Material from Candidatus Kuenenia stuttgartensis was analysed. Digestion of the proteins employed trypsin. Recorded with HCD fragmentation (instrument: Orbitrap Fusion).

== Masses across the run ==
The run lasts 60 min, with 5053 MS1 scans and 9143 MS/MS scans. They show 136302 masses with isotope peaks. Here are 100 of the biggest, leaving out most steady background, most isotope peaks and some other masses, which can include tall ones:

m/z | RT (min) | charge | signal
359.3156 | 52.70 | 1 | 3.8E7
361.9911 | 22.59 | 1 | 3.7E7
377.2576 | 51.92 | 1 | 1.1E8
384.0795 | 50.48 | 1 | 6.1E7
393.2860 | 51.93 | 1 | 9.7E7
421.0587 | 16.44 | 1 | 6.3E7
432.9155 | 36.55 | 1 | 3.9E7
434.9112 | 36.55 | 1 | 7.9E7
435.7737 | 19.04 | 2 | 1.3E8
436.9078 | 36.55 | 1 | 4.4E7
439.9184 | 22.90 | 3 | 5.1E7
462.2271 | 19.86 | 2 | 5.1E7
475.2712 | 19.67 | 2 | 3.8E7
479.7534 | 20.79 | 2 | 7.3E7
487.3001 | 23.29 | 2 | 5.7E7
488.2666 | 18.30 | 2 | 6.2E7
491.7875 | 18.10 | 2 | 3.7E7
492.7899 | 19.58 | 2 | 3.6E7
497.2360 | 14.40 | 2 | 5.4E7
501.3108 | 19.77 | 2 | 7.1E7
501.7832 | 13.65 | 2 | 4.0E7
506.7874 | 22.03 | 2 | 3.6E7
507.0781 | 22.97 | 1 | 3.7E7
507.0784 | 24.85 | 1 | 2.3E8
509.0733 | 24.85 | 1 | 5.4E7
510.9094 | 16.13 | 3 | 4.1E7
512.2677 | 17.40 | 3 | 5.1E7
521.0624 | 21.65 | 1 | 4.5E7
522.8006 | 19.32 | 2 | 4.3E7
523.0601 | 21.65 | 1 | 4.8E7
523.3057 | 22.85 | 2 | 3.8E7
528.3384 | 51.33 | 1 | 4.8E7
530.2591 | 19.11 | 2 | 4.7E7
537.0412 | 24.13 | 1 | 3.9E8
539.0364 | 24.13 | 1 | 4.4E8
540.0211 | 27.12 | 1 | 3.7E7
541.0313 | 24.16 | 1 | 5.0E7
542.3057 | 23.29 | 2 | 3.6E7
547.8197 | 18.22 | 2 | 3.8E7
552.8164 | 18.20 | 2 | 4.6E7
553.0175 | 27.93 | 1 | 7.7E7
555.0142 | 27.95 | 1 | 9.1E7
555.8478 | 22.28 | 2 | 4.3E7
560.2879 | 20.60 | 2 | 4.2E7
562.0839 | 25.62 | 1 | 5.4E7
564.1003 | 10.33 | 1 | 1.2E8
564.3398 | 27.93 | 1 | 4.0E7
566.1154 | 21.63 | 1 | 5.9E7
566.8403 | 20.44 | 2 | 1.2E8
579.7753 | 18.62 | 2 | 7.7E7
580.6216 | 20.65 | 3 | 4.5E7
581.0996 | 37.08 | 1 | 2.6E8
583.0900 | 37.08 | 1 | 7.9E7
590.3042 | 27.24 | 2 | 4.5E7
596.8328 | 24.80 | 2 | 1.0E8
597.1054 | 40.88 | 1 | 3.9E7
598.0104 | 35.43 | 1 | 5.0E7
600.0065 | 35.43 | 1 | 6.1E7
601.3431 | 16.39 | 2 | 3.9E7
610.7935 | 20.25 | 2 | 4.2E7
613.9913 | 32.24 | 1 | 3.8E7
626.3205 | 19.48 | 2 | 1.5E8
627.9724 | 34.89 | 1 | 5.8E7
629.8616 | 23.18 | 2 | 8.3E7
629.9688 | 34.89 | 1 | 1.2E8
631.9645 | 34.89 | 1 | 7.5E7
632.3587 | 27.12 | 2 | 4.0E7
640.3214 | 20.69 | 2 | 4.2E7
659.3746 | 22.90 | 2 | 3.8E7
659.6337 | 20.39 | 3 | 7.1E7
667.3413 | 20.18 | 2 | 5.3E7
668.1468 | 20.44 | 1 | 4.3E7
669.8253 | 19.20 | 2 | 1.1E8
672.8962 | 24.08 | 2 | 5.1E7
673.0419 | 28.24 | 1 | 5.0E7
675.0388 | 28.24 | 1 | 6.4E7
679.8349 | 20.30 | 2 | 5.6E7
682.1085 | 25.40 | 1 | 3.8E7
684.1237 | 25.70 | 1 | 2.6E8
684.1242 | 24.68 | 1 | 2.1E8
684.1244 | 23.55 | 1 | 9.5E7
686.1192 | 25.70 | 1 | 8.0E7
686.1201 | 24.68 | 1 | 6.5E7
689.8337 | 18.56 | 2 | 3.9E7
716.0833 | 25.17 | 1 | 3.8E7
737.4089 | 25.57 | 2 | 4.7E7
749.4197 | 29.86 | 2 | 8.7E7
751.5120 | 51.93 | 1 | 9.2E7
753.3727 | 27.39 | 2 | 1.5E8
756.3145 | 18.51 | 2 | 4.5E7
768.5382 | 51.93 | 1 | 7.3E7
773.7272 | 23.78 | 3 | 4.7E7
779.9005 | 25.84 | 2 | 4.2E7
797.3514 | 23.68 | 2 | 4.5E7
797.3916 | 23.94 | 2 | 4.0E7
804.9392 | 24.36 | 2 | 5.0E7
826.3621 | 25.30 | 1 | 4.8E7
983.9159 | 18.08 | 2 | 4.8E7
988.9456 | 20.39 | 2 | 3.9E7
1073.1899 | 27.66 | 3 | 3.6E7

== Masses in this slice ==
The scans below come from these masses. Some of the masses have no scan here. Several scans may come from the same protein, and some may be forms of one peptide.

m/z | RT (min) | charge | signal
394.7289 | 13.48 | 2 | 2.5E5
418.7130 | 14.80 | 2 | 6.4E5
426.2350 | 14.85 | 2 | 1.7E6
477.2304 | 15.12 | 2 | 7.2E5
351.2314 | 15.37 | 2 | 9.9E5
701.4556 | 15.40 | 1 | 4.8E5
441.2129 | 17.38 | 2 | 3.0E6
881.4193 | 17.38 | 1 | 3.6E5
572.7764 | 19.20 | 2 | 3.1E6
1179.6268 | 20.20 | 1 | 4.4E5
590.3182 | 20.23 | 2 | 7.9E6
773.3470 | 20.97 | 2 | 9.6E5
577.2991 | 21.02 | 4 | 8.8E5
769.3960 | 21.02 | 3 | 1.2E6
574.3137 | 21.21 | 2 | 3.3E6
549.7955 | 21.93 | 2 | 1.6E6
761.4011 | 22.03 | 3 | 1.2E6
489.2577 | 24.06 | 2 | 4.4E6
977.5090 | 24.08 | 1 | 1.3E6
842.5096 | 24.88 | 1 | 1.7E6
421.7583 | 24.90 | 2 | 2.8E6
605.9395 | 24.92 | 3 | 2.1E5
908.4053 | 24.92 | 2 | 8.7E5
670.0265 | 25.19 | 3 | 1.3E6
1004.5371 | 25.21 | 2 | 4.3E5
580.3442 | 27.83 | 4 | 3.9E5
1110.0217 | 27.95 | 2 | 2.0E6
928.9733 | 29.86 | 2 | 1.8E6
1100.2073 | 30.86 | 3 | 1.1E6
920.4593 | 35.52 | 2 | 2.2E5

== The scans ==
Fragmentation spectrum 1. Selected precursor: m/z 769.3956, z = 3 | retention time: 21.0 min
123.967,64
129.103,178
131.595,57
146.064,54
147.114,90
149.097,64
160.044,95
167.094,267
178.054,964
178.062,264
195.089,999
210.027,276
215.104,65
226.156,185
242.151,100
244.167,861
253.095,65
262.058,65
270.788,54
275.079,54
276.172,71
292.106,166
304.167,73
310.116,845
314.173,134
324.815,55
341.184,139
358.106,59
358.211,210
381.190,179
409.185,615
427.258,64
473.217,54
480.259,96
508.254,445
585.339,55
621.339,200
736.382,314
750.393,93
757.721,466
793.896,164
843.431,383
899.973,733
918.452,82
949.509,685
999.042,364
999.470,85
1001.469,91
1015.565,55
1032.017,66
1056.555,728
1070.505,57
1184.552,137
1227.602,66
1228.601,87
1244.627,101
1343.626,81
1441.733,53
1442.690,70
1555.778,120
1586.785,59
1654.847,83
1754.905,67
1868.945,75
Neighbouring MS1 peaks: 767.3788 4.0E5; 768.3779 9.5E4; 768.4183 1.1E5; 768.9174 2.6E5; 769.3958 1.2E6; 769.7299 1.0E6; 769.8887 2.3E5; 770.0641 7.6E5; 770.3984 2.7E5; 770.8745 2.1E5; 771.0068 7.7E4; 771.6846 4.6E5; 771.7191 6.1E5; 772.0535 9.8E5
Possible identities:
  GHDVVIVDNLSTGREENINPK (0.99)
Ions assigned:
mz,ion
195.09,b2
244.17,y2
310.12,b3
899.97,y16^2
1056.56,y9
949.51,y17^2
409.19,b4
508.25,b5
843.43,y7
999.04,y18^2
736.38,y13^2
167.09,a2
358.21,y3
621.34,b6
226.16,y2-18
381.19,a4
129.10,y1-18
292.11,b3-18
793.90,y14^2
341.18,y3-17
314.17,int(DVV)
1244.63,y11
480.26,a5
750.39,y20^3
147.11,y1
1228.60,y11-17 M+1
918.45,b17^2
1227.60,y11-17
1032.02,b19^2
215.10,int(DV)
253.10,int(HD)
427.26,int(DVVI)
1586.79,y14
585.34,y5

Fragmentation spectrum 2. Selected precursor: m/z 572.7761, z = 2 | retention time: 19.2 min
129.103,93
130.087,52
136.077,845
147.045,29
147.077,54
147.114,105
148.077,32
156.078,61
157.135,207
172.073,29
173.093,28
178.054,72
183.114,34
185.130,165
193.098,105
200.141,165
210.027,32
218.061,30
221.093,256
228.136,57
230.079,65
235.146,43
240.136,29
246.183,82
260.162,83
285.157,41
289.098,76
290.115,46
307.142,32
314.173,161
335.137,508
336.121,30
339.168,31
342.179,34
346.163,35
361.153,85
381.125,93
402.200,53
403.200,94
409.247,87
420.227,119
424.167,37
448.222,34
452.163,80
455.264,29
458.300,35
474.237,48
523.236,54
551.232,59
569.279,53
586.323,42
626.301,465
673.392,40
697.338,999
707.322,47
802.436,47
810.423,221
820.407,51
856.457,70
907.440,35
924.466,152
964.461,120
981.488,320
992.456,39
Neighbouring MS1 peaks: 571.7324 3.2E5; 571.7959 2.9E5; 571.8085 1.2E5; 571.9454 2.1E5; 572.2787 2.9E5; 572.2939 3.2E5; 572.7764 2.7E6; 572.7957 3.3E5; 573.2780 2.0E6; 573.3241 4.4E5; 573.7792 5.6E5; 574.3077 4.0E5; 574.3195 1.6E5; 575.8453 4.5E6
Possible identities:
  YGNIAGC(cam)YVK (0.99)
Ions assigned:
mz,ion
697.34,y6
136.08,imm(Y)
335.14,b3
626.30,y5
981.49,y9
221.09,b2
810.42,y7
157.14,int(IA-28)
185.13,int(IA)
200.14,int(NI-28)
924.47,y8
964.46,y9-17
420.23,a4
147.11,y1
193.10,a2
129.10,y1-18
381.13,int(GC(cam)Y)
409.25,y3
246.18,y2
452.16,int(AGC(cam)Y)
289.10,int(AGC(cam))
228.14,int(NI)
569.28,y4
130.09,y1-17
285.16,int(GNI)
907.44,y8-17
448.22,b4
307.14,a3
218.06,int(GC(cam))
172.07,int(GN)

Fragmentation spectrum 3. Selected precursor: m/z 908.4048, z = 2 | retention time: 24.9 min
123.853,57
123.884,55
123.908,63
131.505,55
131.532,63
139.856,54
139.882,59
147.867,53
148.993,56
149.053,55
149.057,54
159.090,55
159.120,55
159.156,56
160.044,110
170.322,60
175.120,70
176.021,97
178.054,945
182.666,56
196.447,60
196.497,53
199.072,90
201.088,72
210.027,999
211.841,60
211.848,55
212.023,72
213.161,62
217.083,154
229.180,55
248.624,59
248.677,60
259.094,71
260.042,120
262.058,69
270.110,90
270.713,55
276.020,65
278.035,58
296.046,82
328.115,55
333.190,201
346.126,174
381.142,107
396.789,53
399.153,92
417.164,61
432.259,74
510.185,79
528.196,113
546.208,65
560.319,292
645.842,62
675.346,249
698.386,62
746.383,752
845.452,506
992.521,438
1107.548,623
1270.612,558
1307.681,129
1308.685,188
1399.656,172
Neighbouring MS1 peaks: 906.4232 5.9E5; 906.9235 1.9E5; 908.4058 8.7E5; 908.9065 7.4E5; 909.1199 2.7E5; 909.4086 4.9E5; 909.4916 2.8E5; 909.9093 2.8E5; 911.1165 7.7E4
Possible identities:
  EASEEYDFVADQVSAR (0.99)
Ions assigned:
mz,ion
746.38,y7
1107.55,y10
1270.61,y11
845.45,y8
992.52,y9
560.32,y5
675.35,y6
333.19,y3
346.13,int(SEE)
1399.66,y12
217.08,int(SE)
528.20,b5-18
399.15,b4-18
199.07,int(SE-18)
270.11,b3-18
432.26,y4
201.09,b2
259.09,int(EE)
175.12,y1
546.21,b5
417.16,b4
328.12,int(SEE-18)

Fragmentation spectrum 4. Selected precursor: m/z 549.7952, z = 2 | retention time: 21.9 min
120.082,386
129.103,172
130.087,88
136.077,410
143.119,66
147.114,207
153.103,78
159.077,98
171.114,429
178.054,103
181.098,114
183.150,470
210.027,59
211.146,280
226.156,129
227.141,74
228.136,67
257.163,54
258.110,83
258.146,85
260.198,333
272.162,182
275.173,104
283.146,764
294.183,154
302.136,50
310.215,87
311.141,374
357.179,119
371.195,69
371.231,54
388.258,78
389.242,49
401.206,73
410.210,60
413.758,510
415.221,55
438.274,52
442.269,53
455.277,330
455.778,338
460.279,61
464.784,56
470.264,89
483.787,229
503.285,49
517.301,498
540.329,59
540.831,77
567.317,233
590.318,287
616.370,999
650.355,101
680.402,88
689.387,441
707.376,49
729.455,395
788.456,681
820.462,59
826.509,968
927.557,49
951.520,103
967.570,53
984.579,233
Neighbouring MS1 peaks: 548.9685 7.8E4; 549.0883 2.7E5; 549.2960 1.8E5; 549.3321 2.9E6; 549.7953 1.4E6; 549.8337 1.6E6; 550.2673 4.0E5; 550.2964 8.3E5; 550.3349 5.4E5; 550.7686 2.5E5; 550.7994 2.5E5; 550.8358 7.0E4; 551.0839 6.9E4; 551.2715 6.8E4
Possible identities:
  FYVVSDIQK (0.99)
Ions assigned:
mz,ion
283.15,a2
788.46,y7
689.39,y6
136.08,imm(Y)
120.08,imm(F)
311.14,b2
590.32,y5
147.11,y1
129.10,y1-18
357.18,int(DIQ)
275.17,y2
951.52,y8
130.09,y1-17
258.15,y2-17
388.26,y3
401.21,int(VVSD)
410.21,b3
415.22,int(VSDI)
371.23,y3-17
257.16,y2-18
302.14,int(VSD)
503.29,y4

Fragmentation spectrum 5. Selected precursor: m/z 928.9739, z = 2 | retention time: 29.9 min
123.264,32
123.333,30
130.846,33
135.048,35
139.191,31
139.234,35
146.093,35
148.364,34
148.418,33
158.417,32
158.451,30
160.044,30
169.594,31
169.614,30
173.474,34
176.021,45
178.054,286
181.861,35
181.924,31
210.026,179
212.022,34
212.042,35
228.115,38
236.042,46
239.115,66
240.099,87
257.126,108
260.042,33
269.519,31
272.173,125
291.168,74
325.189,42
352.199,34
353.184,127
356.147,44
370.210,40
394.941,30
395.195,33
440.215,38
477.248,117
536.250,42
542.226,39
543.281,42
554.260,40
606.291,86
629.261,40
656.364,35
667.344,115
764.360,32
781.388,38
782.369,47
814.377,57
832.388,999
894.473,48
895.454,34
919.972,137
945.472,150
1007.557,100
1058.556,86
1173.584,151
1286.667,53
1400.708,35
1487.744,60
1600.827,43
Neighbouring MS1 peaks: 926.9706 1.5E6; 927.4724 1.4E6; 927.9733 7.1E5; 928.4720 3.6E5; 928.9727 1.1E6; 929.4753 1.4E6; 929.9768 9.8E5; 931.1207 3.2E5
Possible identities:
  QQLSNLDLIPEEWSGK (0.99)
Ions assigned:
mz,ion
832.39,y7
1173.58,y10
945.47,y8
919.97,precursor-18^2
353.18,b3-17
477.25,y4
667.34,b6-17
257.13,b2
1007.56,b9-18
240.10,b2-17
606.29,y5
1058.56,y9
291.17,y3
239.12,b2-18
1487.74,y13
814.38,y7-18
1286.67,y11
894.47,b8-18
782.37,b7-17
356.15,int(PEE)
1600.83,y14
370.21,b3
629.26,int(PEEWS)
554.26,b5-17
542.23,int(PEEW)
781.39,b7-18
440.22,b4-17
1400.71,y12
895.45,b8-17
352.20,b3-18

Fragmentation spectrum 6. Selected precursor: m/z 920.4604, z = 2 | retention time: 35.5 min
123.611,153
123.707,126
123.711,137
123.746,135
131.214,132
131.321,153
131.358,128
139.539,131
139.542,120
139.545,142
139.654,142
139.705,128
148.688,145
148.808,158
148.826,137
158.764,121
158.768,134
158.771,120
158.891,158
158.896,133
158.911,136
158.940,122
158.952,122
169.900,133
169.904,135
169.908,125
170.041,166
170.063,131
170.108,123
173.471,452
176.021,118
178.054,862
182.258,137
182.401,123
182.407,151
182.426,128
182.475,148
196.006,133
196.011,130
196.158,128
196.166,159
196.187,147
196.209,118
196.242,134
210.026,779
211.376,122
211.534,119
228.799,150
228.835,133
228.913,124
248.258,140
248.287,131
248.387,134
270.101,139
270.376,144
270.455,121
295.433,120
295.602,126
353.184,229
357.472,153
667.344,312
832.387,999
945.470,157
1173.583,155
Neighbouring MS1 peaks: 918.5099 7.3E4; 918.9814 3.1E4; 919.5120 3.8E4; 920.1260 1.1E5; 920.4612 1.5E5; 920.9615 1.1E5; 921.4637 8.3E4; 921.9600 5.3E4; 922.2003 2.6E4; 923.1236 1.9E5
Compared with scan 5, the neutral mass is about 17.03 Da lighter. The peaks in common include scan 5's y7, y8 and y10. Shifted by that mass: that scan's b3 to 353.18.
Possible identities:
  (pyro)-QQLSNLDLIPEEWSGK (0.90)
Ions assigned:
mz,ion
832.39,y7
667.34,b6
353.18,b3
945.47,y8
1173.58,y10

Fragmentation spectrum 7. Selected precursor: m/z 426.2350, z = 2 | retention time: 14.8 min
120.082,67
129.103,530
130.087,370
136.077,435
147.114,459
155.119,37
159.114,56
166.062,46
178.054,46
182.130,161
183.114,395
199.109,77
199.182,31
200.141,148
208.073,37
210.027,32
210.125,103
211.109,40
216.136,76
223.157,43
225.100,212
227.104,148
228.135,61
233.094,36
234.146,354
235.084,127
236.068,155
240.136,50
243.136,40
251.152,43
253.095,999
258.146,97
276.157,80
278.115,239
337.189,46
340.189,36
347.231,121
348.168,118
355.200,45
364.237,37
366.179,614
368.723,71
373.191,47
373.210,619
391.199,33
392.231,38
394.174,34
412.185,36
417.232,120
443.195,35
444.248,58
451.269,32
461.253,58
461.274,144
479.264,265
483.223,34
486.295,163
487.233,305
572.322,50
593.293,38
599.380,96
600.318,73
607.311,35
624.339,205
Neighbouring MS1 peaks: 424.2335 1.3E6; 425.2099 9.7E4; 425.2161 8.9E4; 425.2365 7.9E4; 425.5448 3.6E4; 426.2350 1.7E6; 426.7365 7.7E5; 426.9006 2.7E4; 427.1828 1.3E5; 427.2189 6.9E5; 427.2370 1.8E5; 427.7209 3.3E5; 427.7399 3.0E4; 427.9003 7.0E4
Possible identities:
  QVYNISK (0.98)
Ions assigned:
mz,ion
129.10,y1-18
147.11,y1
136.08,imm(Y)
130.09,y1-17
234.15,y2
487.23,b4-18
624.34,y5
200.14,a2
461.27,y4
347.23,y3
417.23,precursor-18^2
210.13,b2-18
216.14,y2-18
600.32,b5-18
228.14,b2
444.25,y4-17
373.19,b3-18
211.11,b2-17
607.31,y5-17
391.20,b3

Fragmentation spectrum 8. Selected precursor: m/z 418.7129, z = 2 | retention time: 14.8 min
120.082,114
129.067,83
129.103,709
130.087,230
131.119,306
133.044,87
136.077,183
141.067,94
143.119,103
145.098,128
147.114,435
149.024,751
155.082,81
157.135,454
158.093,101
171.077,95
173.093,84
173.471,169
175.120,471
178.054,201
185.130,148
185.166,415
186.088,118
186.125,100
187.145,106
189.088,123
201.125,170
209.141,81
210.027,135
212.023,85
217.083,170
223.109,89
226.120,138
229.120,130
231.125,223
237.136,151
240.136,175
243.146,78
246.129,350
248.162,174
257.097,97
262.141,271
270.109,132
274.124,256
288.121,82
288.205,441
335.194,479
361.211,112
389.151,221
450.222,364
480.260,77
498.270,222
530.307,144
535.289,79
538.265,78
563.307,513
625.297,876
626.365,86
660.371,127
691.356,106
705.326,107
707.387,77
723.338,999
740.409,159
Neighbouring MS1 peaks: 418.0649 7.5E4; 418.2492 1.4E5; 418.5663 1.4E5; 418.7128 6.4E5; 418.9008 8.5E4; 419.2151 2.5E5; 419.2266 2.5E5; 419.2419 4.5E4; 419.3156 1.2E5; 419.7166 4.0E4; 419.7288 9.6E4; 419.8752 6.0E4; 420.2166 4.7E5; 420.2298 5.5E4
Possible identities:
  IC(cam)LDSTK (0.99)
Ions assigned:
mz,ion
723.34,y6
129.10,y1-18
563.31,y5
335.19,y3
147.11,y1
450.22,y4
246.13,a2
274.12,b2
130.09,y1-17
389.15,int(C(cam)LD)
248.16,y2
705.33,y6-18
133.04,imm(C(cam))

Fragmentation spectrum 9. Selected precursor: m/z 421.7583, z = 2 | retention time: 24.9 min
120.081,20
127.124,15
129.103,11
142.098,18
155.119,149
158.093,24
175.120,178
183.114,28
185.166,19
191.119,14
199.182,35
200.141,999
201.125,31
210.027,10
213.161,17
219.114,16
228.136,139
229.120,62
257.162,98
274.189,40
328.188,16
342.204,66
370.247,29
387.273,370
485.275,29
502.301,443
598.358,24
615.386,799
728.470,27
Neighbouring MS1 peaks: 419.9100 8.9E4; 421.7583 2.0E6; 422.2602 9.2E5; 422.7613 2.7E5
Possible identities:
  NLIVEVR (0.90)
Ions assigned:
mz,ion
200.14,a2
615.39,y5
502.30,y4
175.12,y1
228.14,b2
257.16,y2-17
342.20,int(IVE)
229.12,int(VE)
274.19,y2
201.13,int(VE-28)
485.28,y4-17
728.47,y6
158.09,y1-17
598.36,y5-17
185.17,int(IV-28)
213.16,int(IV)
328.19,int(VEV)

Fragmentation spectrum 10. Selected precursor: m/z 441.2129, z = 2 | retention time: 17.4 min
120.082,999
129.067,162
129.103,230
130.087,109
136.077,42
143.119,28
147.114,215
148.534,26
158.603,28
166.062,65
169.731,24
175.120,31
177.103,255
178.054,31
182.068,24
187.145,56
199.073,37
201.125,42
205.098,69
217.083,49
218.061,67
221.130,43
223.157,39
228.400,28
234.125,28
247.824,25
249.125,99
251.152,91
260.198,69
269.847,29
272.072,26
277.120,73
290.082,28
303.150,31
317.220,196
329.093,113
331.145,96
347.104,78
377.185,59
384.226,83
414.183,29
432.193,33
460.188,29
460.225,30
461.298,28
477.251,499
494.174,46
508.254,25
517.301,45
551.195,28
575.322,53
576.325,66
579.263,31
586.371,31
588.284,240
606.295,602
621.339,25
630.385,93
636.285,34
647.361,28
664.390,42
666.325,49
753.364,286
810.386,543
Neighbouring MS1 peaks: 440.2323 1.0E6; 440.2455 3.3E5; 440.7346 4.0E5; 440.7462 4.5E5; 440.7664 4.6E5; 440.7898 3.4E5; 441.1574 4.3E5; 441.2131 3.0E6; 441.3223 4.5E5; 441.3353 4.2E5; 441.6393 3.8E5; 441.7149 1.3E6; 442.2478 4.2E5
Possible identities:
  AGFEC(cam)GLK (0.99)
Ions assigned:
mz,ion
120.08,imm(F)
606.30,y5
810.39,y7
477.25,y4
753.36,y6
177.10,int(GF-28)
588.28,y5-18
129.10,y1-18
147.11,y1
317.22,y3
129.07,b2
329.09,int(EC(cam)G-18)
130.09,y1-17
249.13,int(FE-28)
331.15,int(C(cam)GL)
347.10,int(EC(cam)G)
277.12,int(FE)
260.20,y2
205.10,int(GF)
218.06,int(C(cam)G)
377.19,y6^2
494.17,int(GFEC(cam))
460.23,y4-17
460.19,int(EC(cam)GL)
290.08,int(EC(cam))
272.07,int(EC(cam)-18)

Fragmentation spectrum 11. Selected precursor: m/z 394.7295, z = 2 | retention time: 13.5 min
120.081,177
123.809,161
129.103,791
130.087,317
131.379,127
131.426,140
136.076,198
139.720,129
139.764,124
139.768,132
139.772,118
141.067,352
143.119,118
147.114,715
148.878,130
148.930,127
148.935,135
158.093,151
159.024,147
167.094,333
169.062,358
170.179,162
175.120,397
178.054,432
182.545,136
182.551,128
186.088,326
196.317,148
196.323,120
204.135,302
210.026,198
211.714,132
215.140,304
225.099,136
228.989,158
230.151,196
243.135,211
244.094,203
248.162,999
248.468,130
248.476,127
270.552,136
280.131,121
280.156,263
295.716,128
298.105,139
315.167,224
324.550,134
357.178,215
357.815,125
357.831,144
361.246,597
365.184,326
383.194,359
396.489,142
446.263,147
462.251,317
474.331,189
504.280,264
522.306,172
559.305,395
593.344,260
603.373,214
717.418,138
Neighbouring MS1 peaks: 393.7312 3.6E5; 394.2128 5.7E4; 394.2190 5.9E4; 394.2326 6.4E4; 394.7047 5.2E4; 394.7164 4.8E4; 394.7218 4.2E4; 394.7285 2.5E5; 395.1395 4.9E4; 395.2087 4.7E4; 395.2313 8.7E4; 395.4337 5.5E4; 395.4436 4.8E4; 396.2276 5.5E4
Possible identities:
  ANEIITK (0.99)
Ions assigned:
mz,ion
248.16,y2
129.10,y1-18
147.11,y1
361.25,y3
169.06,b2-17
186.09,b2
130.09,y1-17
357.18,int(NEI)
603.37,y5
230.15,y2-18
474.33,y4
158.09,a2
298.11,b3-17
717.42,y6

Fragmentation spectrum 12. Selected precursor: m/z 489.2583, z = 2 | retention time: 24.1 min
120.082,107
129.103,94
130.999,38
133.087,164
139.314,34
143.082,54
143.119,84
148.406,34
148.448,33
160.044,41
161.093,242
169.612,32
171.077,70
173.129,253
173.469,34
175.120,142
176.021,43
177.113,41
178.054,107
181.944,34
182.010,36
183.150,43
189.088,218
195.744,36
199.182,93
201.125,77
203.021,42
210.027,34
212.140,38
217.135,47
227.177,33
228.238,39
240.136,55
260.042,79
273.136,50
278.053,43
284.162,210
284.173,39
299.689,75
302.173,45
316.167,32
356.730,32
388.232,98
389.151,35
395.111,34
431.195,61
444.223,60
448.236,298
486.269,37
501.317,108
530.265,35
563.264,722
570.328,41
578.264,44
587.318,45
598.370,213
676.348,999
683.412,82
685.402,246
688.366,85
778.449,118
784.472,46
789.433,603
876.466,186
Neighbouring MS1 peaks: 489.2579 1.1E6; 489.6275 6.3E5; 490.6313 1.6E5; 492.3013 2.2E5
Possible identities:
  TSLLDC(cam)IR (0.99)
Ions assigned:
mz,ion
676.35,y5
563.26,y4
789.43,y6
448.24,y3
173.13,int(SL-28)
161.09,a2
189.09,b2
284.16,b3-18
876.47,y7
175.12,y1
199.18,int(LL-28)
201.13,int(SL)
171.08,b2-18
302.17,b3
389.15,int(LDC(cam))
227.18,int(LL)
Probably co-isolated: AKIEQLVSPIVNR, 3+, precursor 489.63. Ions: y3 388.23, y4 501.32, b5 570.33, y5 598.37, b6 683.41, y6 685.40, y7 784.47

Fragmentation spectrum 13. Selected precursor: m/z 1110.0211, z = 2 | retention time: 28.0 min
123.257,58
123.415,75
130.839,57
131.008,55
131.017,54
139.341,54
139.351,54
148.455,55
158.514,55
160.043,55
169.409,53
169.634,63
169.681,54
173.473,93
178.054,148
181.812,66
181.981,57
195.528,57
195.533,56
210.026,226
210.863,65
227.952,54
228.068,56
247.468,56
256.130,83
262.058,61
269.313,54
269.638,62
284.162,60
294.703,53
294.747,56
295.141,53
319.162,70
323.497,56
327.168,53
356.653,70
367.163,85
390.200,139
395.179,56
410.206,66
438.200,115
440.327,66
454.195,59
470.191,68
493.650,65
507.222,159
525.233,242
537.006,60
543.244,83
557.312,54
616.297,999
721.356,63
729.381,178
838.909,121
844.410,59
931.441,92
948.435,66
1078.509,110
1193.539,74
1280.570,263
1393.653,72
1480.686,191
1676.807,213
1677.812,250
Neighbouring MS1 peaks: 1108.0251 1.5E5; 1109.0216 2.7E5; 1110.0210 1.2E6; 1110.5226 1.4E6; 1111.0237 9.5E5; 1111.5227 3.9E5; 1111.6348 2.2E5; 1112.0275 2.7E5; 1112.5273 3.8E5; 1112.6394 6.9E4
Possible identities:
  ETGPASPVSISDFSDIPEAGDK (0.99)
Ions assigned:
mz,ion
616.30,y6
1280.57,y12
1677.81,y16 M+1
525.23,b6-18
1676.81,y16
1480.69,y14
729.38,y7
390.20,y4
838.91,y16^2
438.20,b5-18
1078.51,y10
931.44,y9
367.16,b4-18
256.13,int(TGP)
543.24,b6
1193.54,y11
1393.65,y13
319.16,y3
470.19,int(PEAGD)
721.36,b8-18
284.16,int(SPV)
844.41,y8
327.17,int(TGPA)

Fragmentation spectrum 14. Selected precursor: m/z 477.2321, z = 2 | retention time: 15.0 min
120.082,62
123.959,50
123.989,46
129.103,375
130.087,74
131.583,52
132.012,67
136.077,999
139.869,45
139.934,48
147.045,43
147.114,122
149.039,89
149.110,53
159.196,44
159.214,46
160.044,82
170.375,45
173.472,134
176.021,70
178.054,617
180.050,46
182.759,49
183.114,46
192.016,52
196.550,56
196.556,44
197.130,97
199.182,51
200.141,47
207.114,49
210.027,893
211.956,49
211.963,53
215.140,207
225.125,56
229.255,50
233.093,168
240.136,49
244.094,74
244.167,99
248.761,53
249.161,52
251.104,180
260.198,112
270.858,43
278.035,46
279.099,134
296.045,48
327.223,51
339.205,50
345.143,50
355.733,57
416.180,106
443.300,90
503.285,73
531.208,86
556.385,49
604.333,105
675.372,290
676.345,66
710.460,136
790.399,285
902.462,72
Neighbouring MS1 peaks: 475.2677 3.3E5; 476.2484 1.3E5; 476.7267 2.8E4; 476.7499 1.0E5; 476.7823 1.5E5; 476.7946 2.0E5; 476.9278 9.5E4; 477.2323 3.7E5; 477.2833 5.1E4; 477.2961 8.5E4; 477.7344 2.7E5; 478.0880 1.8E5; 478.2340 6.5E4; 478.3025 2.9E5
Possible identities:
  YDATNEIK (0.99)
Ions assigned:
mz,ion
136.08,imm(Y)
129.10,y1-18
675.37,y6
790.40,y7
251.10,a2
279.10,b2
147.11,y1
260.20,y2
416.18,int(ATNE)
604.33,y5
130.09,y1-17
503.29,y4
345.14,int(TNE)

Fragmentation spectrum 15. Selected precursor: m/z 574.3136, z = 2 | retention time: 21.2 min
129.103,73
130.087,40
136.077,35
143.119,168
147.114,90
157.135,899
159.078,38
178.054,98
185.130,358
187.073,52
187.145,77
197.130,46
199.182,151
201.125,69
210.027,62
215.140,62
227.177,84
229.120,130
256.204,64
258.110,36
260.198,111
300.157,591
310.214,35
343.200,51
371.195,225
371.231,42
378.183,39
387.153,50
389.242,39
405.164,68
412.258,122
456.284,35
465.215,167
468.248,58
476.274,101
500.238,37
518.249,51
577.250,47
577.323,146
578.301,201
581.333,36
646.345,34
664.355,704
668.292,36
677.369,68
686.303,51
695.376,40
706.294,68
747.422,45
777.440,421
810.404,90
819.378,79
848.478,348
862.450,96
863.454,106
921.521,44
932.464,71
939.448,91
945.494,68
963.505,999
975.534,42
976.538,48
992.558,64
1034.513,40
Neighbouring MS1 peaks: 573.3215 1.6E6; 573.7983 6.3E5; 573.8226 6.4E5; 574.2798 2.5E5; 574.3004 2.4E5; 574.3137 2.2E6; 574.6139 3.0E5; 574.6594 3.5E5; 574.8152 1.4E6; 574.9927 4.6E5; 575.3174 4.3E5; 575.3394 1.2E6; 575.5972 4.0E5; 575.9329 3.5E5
Possible identities:
  ALDALSTSEIK (0.99)
Ions assigned:
mz,ion
963.51,y9
157.14,a2
664.36,y6
300.16,b3
777.44,y7
185.13,b2
848.48,y8
371.20,b4
577.32,y5
229.12,int(LD)
260.20,y2
476.27,y4
147.11,y1
129.10,y1-18
201.13,int(LS)
405.16,int(STSE)
945.49,y9-18
187.07,int(DA)
343.20,a4
371.23,y3-18
130.09,y1-17
389.24,y3
159.08,int(DA-28)
646.35,y6-18

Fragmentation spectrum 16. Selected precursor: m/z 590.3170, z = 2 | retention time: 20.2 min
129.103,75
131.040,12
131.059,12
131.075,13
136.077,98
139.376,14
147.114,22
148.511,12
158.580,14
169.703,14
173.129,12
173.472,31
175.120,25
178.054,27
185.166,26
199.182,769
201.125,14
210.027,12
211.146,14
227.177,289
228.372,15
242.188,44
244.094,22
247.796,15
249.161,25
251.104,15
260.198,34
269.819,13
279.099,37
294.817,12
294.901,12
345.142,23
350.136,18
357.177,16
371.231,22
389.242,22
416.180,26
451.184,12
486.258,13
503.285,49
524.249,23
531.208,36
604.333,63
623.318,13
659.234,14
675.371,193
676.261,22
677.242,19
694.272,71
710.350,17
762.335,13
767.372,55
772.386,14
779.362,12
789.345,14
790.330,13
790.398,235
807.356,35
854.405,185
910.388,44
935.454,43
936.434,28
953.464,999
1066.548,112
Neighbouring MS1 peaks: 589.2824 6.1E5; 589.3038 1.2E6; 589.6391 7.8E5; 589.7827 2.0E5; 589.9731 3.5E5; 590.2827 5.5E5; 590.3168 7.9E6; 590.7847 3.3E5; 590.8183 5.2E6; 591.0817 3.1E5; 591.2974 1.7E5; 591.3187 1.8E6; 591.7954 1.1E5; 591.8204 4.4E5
Compared with scan 14, the neutral mass is about 226.17 Da heavier. The peaks in common include scan 14's y1, y2, y4, y5, y6 and y7.
Possible identities:
  IIYDATNEIK (0.99)
Ions assigned:
mz,ion
953.46,y8
199.18,a2
227.18,b2
790.40,y7
675.37,y6
1066.55,y9
136.08,imm(Y)
129.10,y1-18
604.33,y5
503.29,y4
242.19,y2-18
935.45,y8-18
279.10,int(YD)
260.20,y2
936.43,y8-17
416.18,int(ATNE)
345.14,int(TNE)
244.09,int(NE)
389.24,y3
147.11,y1
371.23,y3-18
350.14,int(YDA)
357.18,int(NEI)
251.10,int(YD-28)
772.39,y7-18
486.26,y4-17
451.18,int(YDAT)

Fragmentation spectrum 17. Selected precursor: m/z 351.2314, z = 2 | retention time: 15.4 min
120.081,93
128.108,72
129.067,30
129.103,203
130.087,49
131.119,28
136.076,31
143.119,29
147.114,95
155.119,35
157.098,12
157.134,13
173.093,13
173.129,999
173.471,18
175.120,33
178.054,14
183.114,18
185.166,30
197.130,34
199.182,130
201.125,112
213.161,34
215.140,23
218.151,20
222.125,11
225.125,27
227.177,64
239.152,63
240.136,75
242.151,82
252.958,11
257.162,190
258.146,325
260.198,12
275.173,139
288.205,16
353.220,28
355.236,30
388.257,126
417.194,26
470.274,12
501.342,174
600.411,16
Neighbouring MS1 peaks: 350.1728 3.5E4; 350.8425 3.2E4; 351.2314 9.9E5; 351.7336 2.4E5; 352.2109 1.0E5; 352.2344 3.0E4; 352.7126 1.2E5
Possible identities:
  SILAGIK (0.90)
Ions assigned:
mz,ion
173.13,a2
129.10,y1-18
501.34,y5
199.18,int(IL-28)
388.26,y4
201.13,b2
147.11,y1
242.15,int(LAG)
227.18,int(IL)
130.09,y1-17
129.07,int(AG)
355.24,int(ILAG)
183.11,b2-18
260.20,y2

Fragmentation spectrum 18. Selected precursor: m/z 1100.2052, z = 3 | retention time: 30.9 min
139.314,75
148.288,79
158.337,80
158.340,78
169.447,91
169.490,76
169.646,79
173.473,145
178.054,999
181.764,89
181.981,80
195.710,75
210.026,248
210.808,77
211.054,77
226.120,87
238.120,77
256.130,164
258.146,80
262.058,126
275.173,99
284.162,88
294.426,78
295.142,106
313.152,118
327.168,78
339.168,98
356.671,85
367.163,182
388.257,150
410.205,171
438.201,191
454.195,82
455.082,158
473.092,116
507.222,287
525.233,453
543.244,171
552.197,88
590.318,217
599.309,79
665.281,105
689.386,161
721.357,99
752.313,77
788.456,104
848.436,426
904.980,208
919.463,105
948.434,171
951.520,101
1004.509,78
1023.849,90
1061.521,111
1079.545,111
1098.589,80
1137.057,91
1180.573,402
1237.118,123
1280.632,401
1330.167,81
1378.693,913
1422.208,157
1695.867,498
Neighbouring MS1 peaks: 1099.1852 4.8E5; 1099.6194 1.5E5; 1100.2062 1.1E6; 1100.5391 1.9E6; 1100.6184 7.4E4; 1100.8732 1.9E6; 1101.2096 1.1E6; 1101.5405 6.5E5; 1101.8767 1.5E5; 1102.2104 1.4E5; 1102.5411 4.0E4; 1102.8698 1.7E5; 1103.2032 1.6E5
Relative to scan 13, this peptide measures about 1079.57 Da heavier. Recurring here: scan 13's b6. Moved by the same mass, divided by the ion's charge: scan 13's y6 to 1695.87 (y15 here), y16^2 to 1378.69 (y25^2 here).
Possible identities:
  ETGPASPVSISDFSDIPEAGDKFYVVSDIQK (0.99)
Ions assigned:
mz,ion
1378.69,y25^2
1695.87,y15
525.23,b6-18
848.44,y15^2
1180.57,y21^2
1280.63,y23^2
590.32,y5
904.98,y16^2
438.20,b5-18
367.16,b4-18
543.24,b6
256.13,int(TGP)
689.39,y6
1422.21,y26^2
388.26,y3
1237.12,y22^2
313.15,int(GPAS)
1079.55,y19^2
788.46,y7
951.52,y8
275.17,y2
721.36,b8-18
1137.06,y20^2
284.16,int(SPV)
226.12,int(GPA)
1330.17,y24^2
1098.59,y9
258.15,y2-17
599.31,int(PVSISD)
1004.51,y28^3
327.17,int(TGPA)
238.12,int(TGP-18)

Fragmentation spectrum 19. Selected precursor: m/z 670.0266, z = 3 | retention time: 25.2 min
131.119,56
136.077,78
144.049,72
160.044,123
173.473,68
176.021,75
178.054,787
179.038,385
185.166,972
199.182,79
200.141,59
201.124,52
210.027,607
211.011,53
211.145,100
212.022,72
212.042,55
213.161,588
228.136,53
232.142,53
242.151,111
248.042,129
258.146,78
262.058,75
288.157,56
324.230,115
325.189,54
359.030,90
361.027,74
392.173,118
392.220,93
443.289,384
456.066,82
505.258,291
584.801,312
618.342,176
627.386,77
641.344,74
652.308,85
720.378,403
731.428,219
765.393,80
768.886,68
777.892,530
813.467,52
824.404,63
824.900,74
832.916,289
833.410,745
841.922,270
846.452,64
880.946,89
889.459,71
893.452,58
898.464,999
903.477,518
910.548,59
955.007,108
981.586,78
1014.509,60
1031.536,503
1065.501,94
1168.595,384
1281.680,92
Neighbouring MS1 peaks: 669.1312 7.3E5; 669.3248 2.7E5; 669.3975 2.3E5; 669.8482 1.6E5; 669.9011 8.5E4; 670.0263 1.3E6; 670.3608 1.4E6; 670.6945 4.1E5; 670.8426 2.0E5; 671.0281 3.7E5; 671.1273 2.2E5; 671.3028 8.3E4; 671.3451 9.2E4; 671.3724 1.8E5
Possible identities:
  VIIQDGTLHQGDIILC(cam)GR (0.99)
Ions assigned:
mz,ion
898.46,y16^2
185.17,a2
833.41,y15-17^2
213.16,b2
777.89,y14^2
903.48,y8
1031.54,y9
720.38,y13^2
1168.60,y10
584.80,y10^2
505.26,y4
832.92,y15-18^2
841.92,y15^2
731.43,y6
618.34,y5
392.17,y3
242.15,int(IQ)
955.01,y17^2
1281.68,y11
641.34,y11^2
889.46,y16-18^2
768.89,y14-18^2
846.45,y7
1014.51,y9-17
232.14,y2

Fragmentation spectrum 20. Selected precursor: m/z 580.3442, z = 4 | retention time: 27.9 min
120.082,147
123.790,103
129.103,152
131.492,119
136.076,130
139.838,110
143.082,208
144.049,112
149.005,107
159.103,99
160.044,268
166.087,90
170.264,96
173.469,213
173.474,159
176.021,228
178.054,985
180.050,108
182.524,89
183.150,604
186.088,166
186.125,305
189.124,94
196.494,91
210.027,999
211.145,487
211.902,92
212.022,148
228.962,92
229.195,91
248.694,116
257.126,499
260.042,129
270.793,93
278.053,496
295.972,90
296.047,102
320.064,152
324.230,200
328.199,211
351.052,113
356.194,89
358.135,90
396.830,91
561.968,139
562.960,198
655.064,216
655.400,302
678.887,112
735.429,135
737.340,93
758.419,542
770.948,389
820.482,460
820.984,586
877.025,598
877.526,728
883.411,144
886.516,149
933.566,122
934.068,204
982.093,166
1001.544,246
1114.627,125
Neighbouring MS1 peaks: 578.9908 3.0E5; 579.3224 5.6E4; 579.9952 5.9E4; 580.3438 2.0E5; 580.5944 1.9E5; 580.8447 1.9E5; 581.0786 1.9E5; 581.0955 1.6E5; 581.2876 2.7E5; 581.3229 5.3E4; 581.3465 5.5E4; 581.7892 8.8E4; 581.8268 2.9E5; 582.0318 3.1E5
Possible identities:
  AANVPIIVAINKIDKPSANTLR (0.99)
Ions assigned:
mz,ion
877.53,y16^2 M+1
877.03,y16^2
820.98,y15^2 M+1
758.42,y7
257.13,b3
820.48,y15^2
770.95,y14^2
186.13,y3-18^2
655.40,y18^3 M+1
1001.54,y9
655.06,y18^3
328.20,a4
143.08,b2
934.07,y17^2 M+1
324.23,int(PII)
982.09,y18^2
886.52,y8
735.43,y13^2
1114.63,y10
933.57,y17^2
678.89,y12^2
356.19,b4

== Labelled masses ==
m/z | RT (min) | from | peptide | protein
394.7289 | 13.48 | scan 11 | ANEIITK | infB
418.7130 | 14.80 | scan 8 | IC(cam)LDSTK | galE
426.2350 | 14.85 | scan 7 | QVYNISK | infB
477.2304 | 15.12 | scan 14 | YDATNEIK | infB
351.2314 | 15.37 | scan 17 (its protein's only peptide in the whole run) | SILAGIK | opuBC (rests on one peptide)
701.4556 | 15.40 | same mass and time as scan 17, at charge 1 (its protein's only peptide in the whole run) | SILAGIK | opuBC (rests on one peptide)
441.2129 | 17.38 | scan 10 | AGFEC(cam)GLK | infB
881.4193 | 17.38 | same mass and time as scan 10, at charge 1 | AGFEC(cam)GLK | infB
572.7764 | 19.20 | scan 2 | YGNIAGC(cam)YVK | infB
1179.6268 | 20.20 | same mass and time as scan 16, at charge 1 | IIYDATNEIK | infB
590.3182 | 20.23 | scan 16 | IIYDATNEIK | infB
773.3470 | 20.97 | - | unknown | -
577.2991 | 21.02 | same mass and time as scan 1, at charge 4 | GHDVVIVDNLSTGREENINPK | galE
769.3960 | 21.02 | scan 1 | GHDVVIVDNLSTGREENINPK | galE
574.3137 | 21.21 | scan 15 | ALDALSTSEIK | infB
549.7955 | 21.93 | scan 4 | FYVVSDIQK | infB
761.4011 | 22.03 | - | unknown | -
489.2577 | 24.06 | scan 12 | TSLLDC(cam)IR | infB
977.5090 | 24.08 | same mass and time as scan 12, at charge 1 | TSLLDC(cam)IR | infB
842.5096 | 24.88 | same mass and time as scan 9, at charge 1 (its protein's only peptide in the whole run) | NLIVEVR | Omp85 (rests on one peptide)
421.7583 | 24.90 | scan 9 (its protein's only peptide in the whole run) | NLIVEVR | Omp85 (rests on one peptide)
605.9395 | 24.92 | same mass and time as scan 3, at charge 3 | EASEEYDFVADQVSAR | infB
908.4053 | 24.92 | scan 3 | EASEEYDFVADQVSAR | infB
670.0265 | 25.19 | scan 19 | VIIQDGTLHQGDIILC(cam)GR | infB
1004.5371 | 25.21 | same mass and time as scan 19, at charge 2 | VIIQDGTLHQGDIILC(cam)GR | infB
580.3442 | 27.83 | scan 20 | AANVPIIVAINKIDKPSANTLR | infB
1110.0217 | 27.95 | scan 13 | ETGPASPVSISDFSDIPEAGDK | infB
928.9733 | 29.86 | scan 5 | QQLSNLDLIPEEWSGK | infB
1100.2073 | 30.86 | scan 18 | ETGPASPVSISDFSDIPEAGDKFYVVSDIQK | infB
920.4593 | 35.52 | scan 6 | (pyro)-QQLSNLDLIPEEWSGK | infB

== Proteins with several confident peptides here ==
- Scans 1 and 8: 2 peptides of Putative UDP-glucose 4-epimerase (galE, Q1Q7L8, Kuenenia stuttgartiensis). These scans cover residues 24-44 and 274-280 of its 310 residues.
- Scans 2, 3, 4, 5, 6, 7, 10, 11, 12, 13, 14, 15, 16, 18, 19 and 20: 15 peptides of Translation initiation factor IF-2 (infB, Q1Q1G5, Kuenenia stuttgartiensis). These scans cover residues 176-182, 219-234, 256-263, 339-360, 363-378, 435-452, 470-500, 558-568, 621-630, 653-669 and 708-715 of its 742 residues.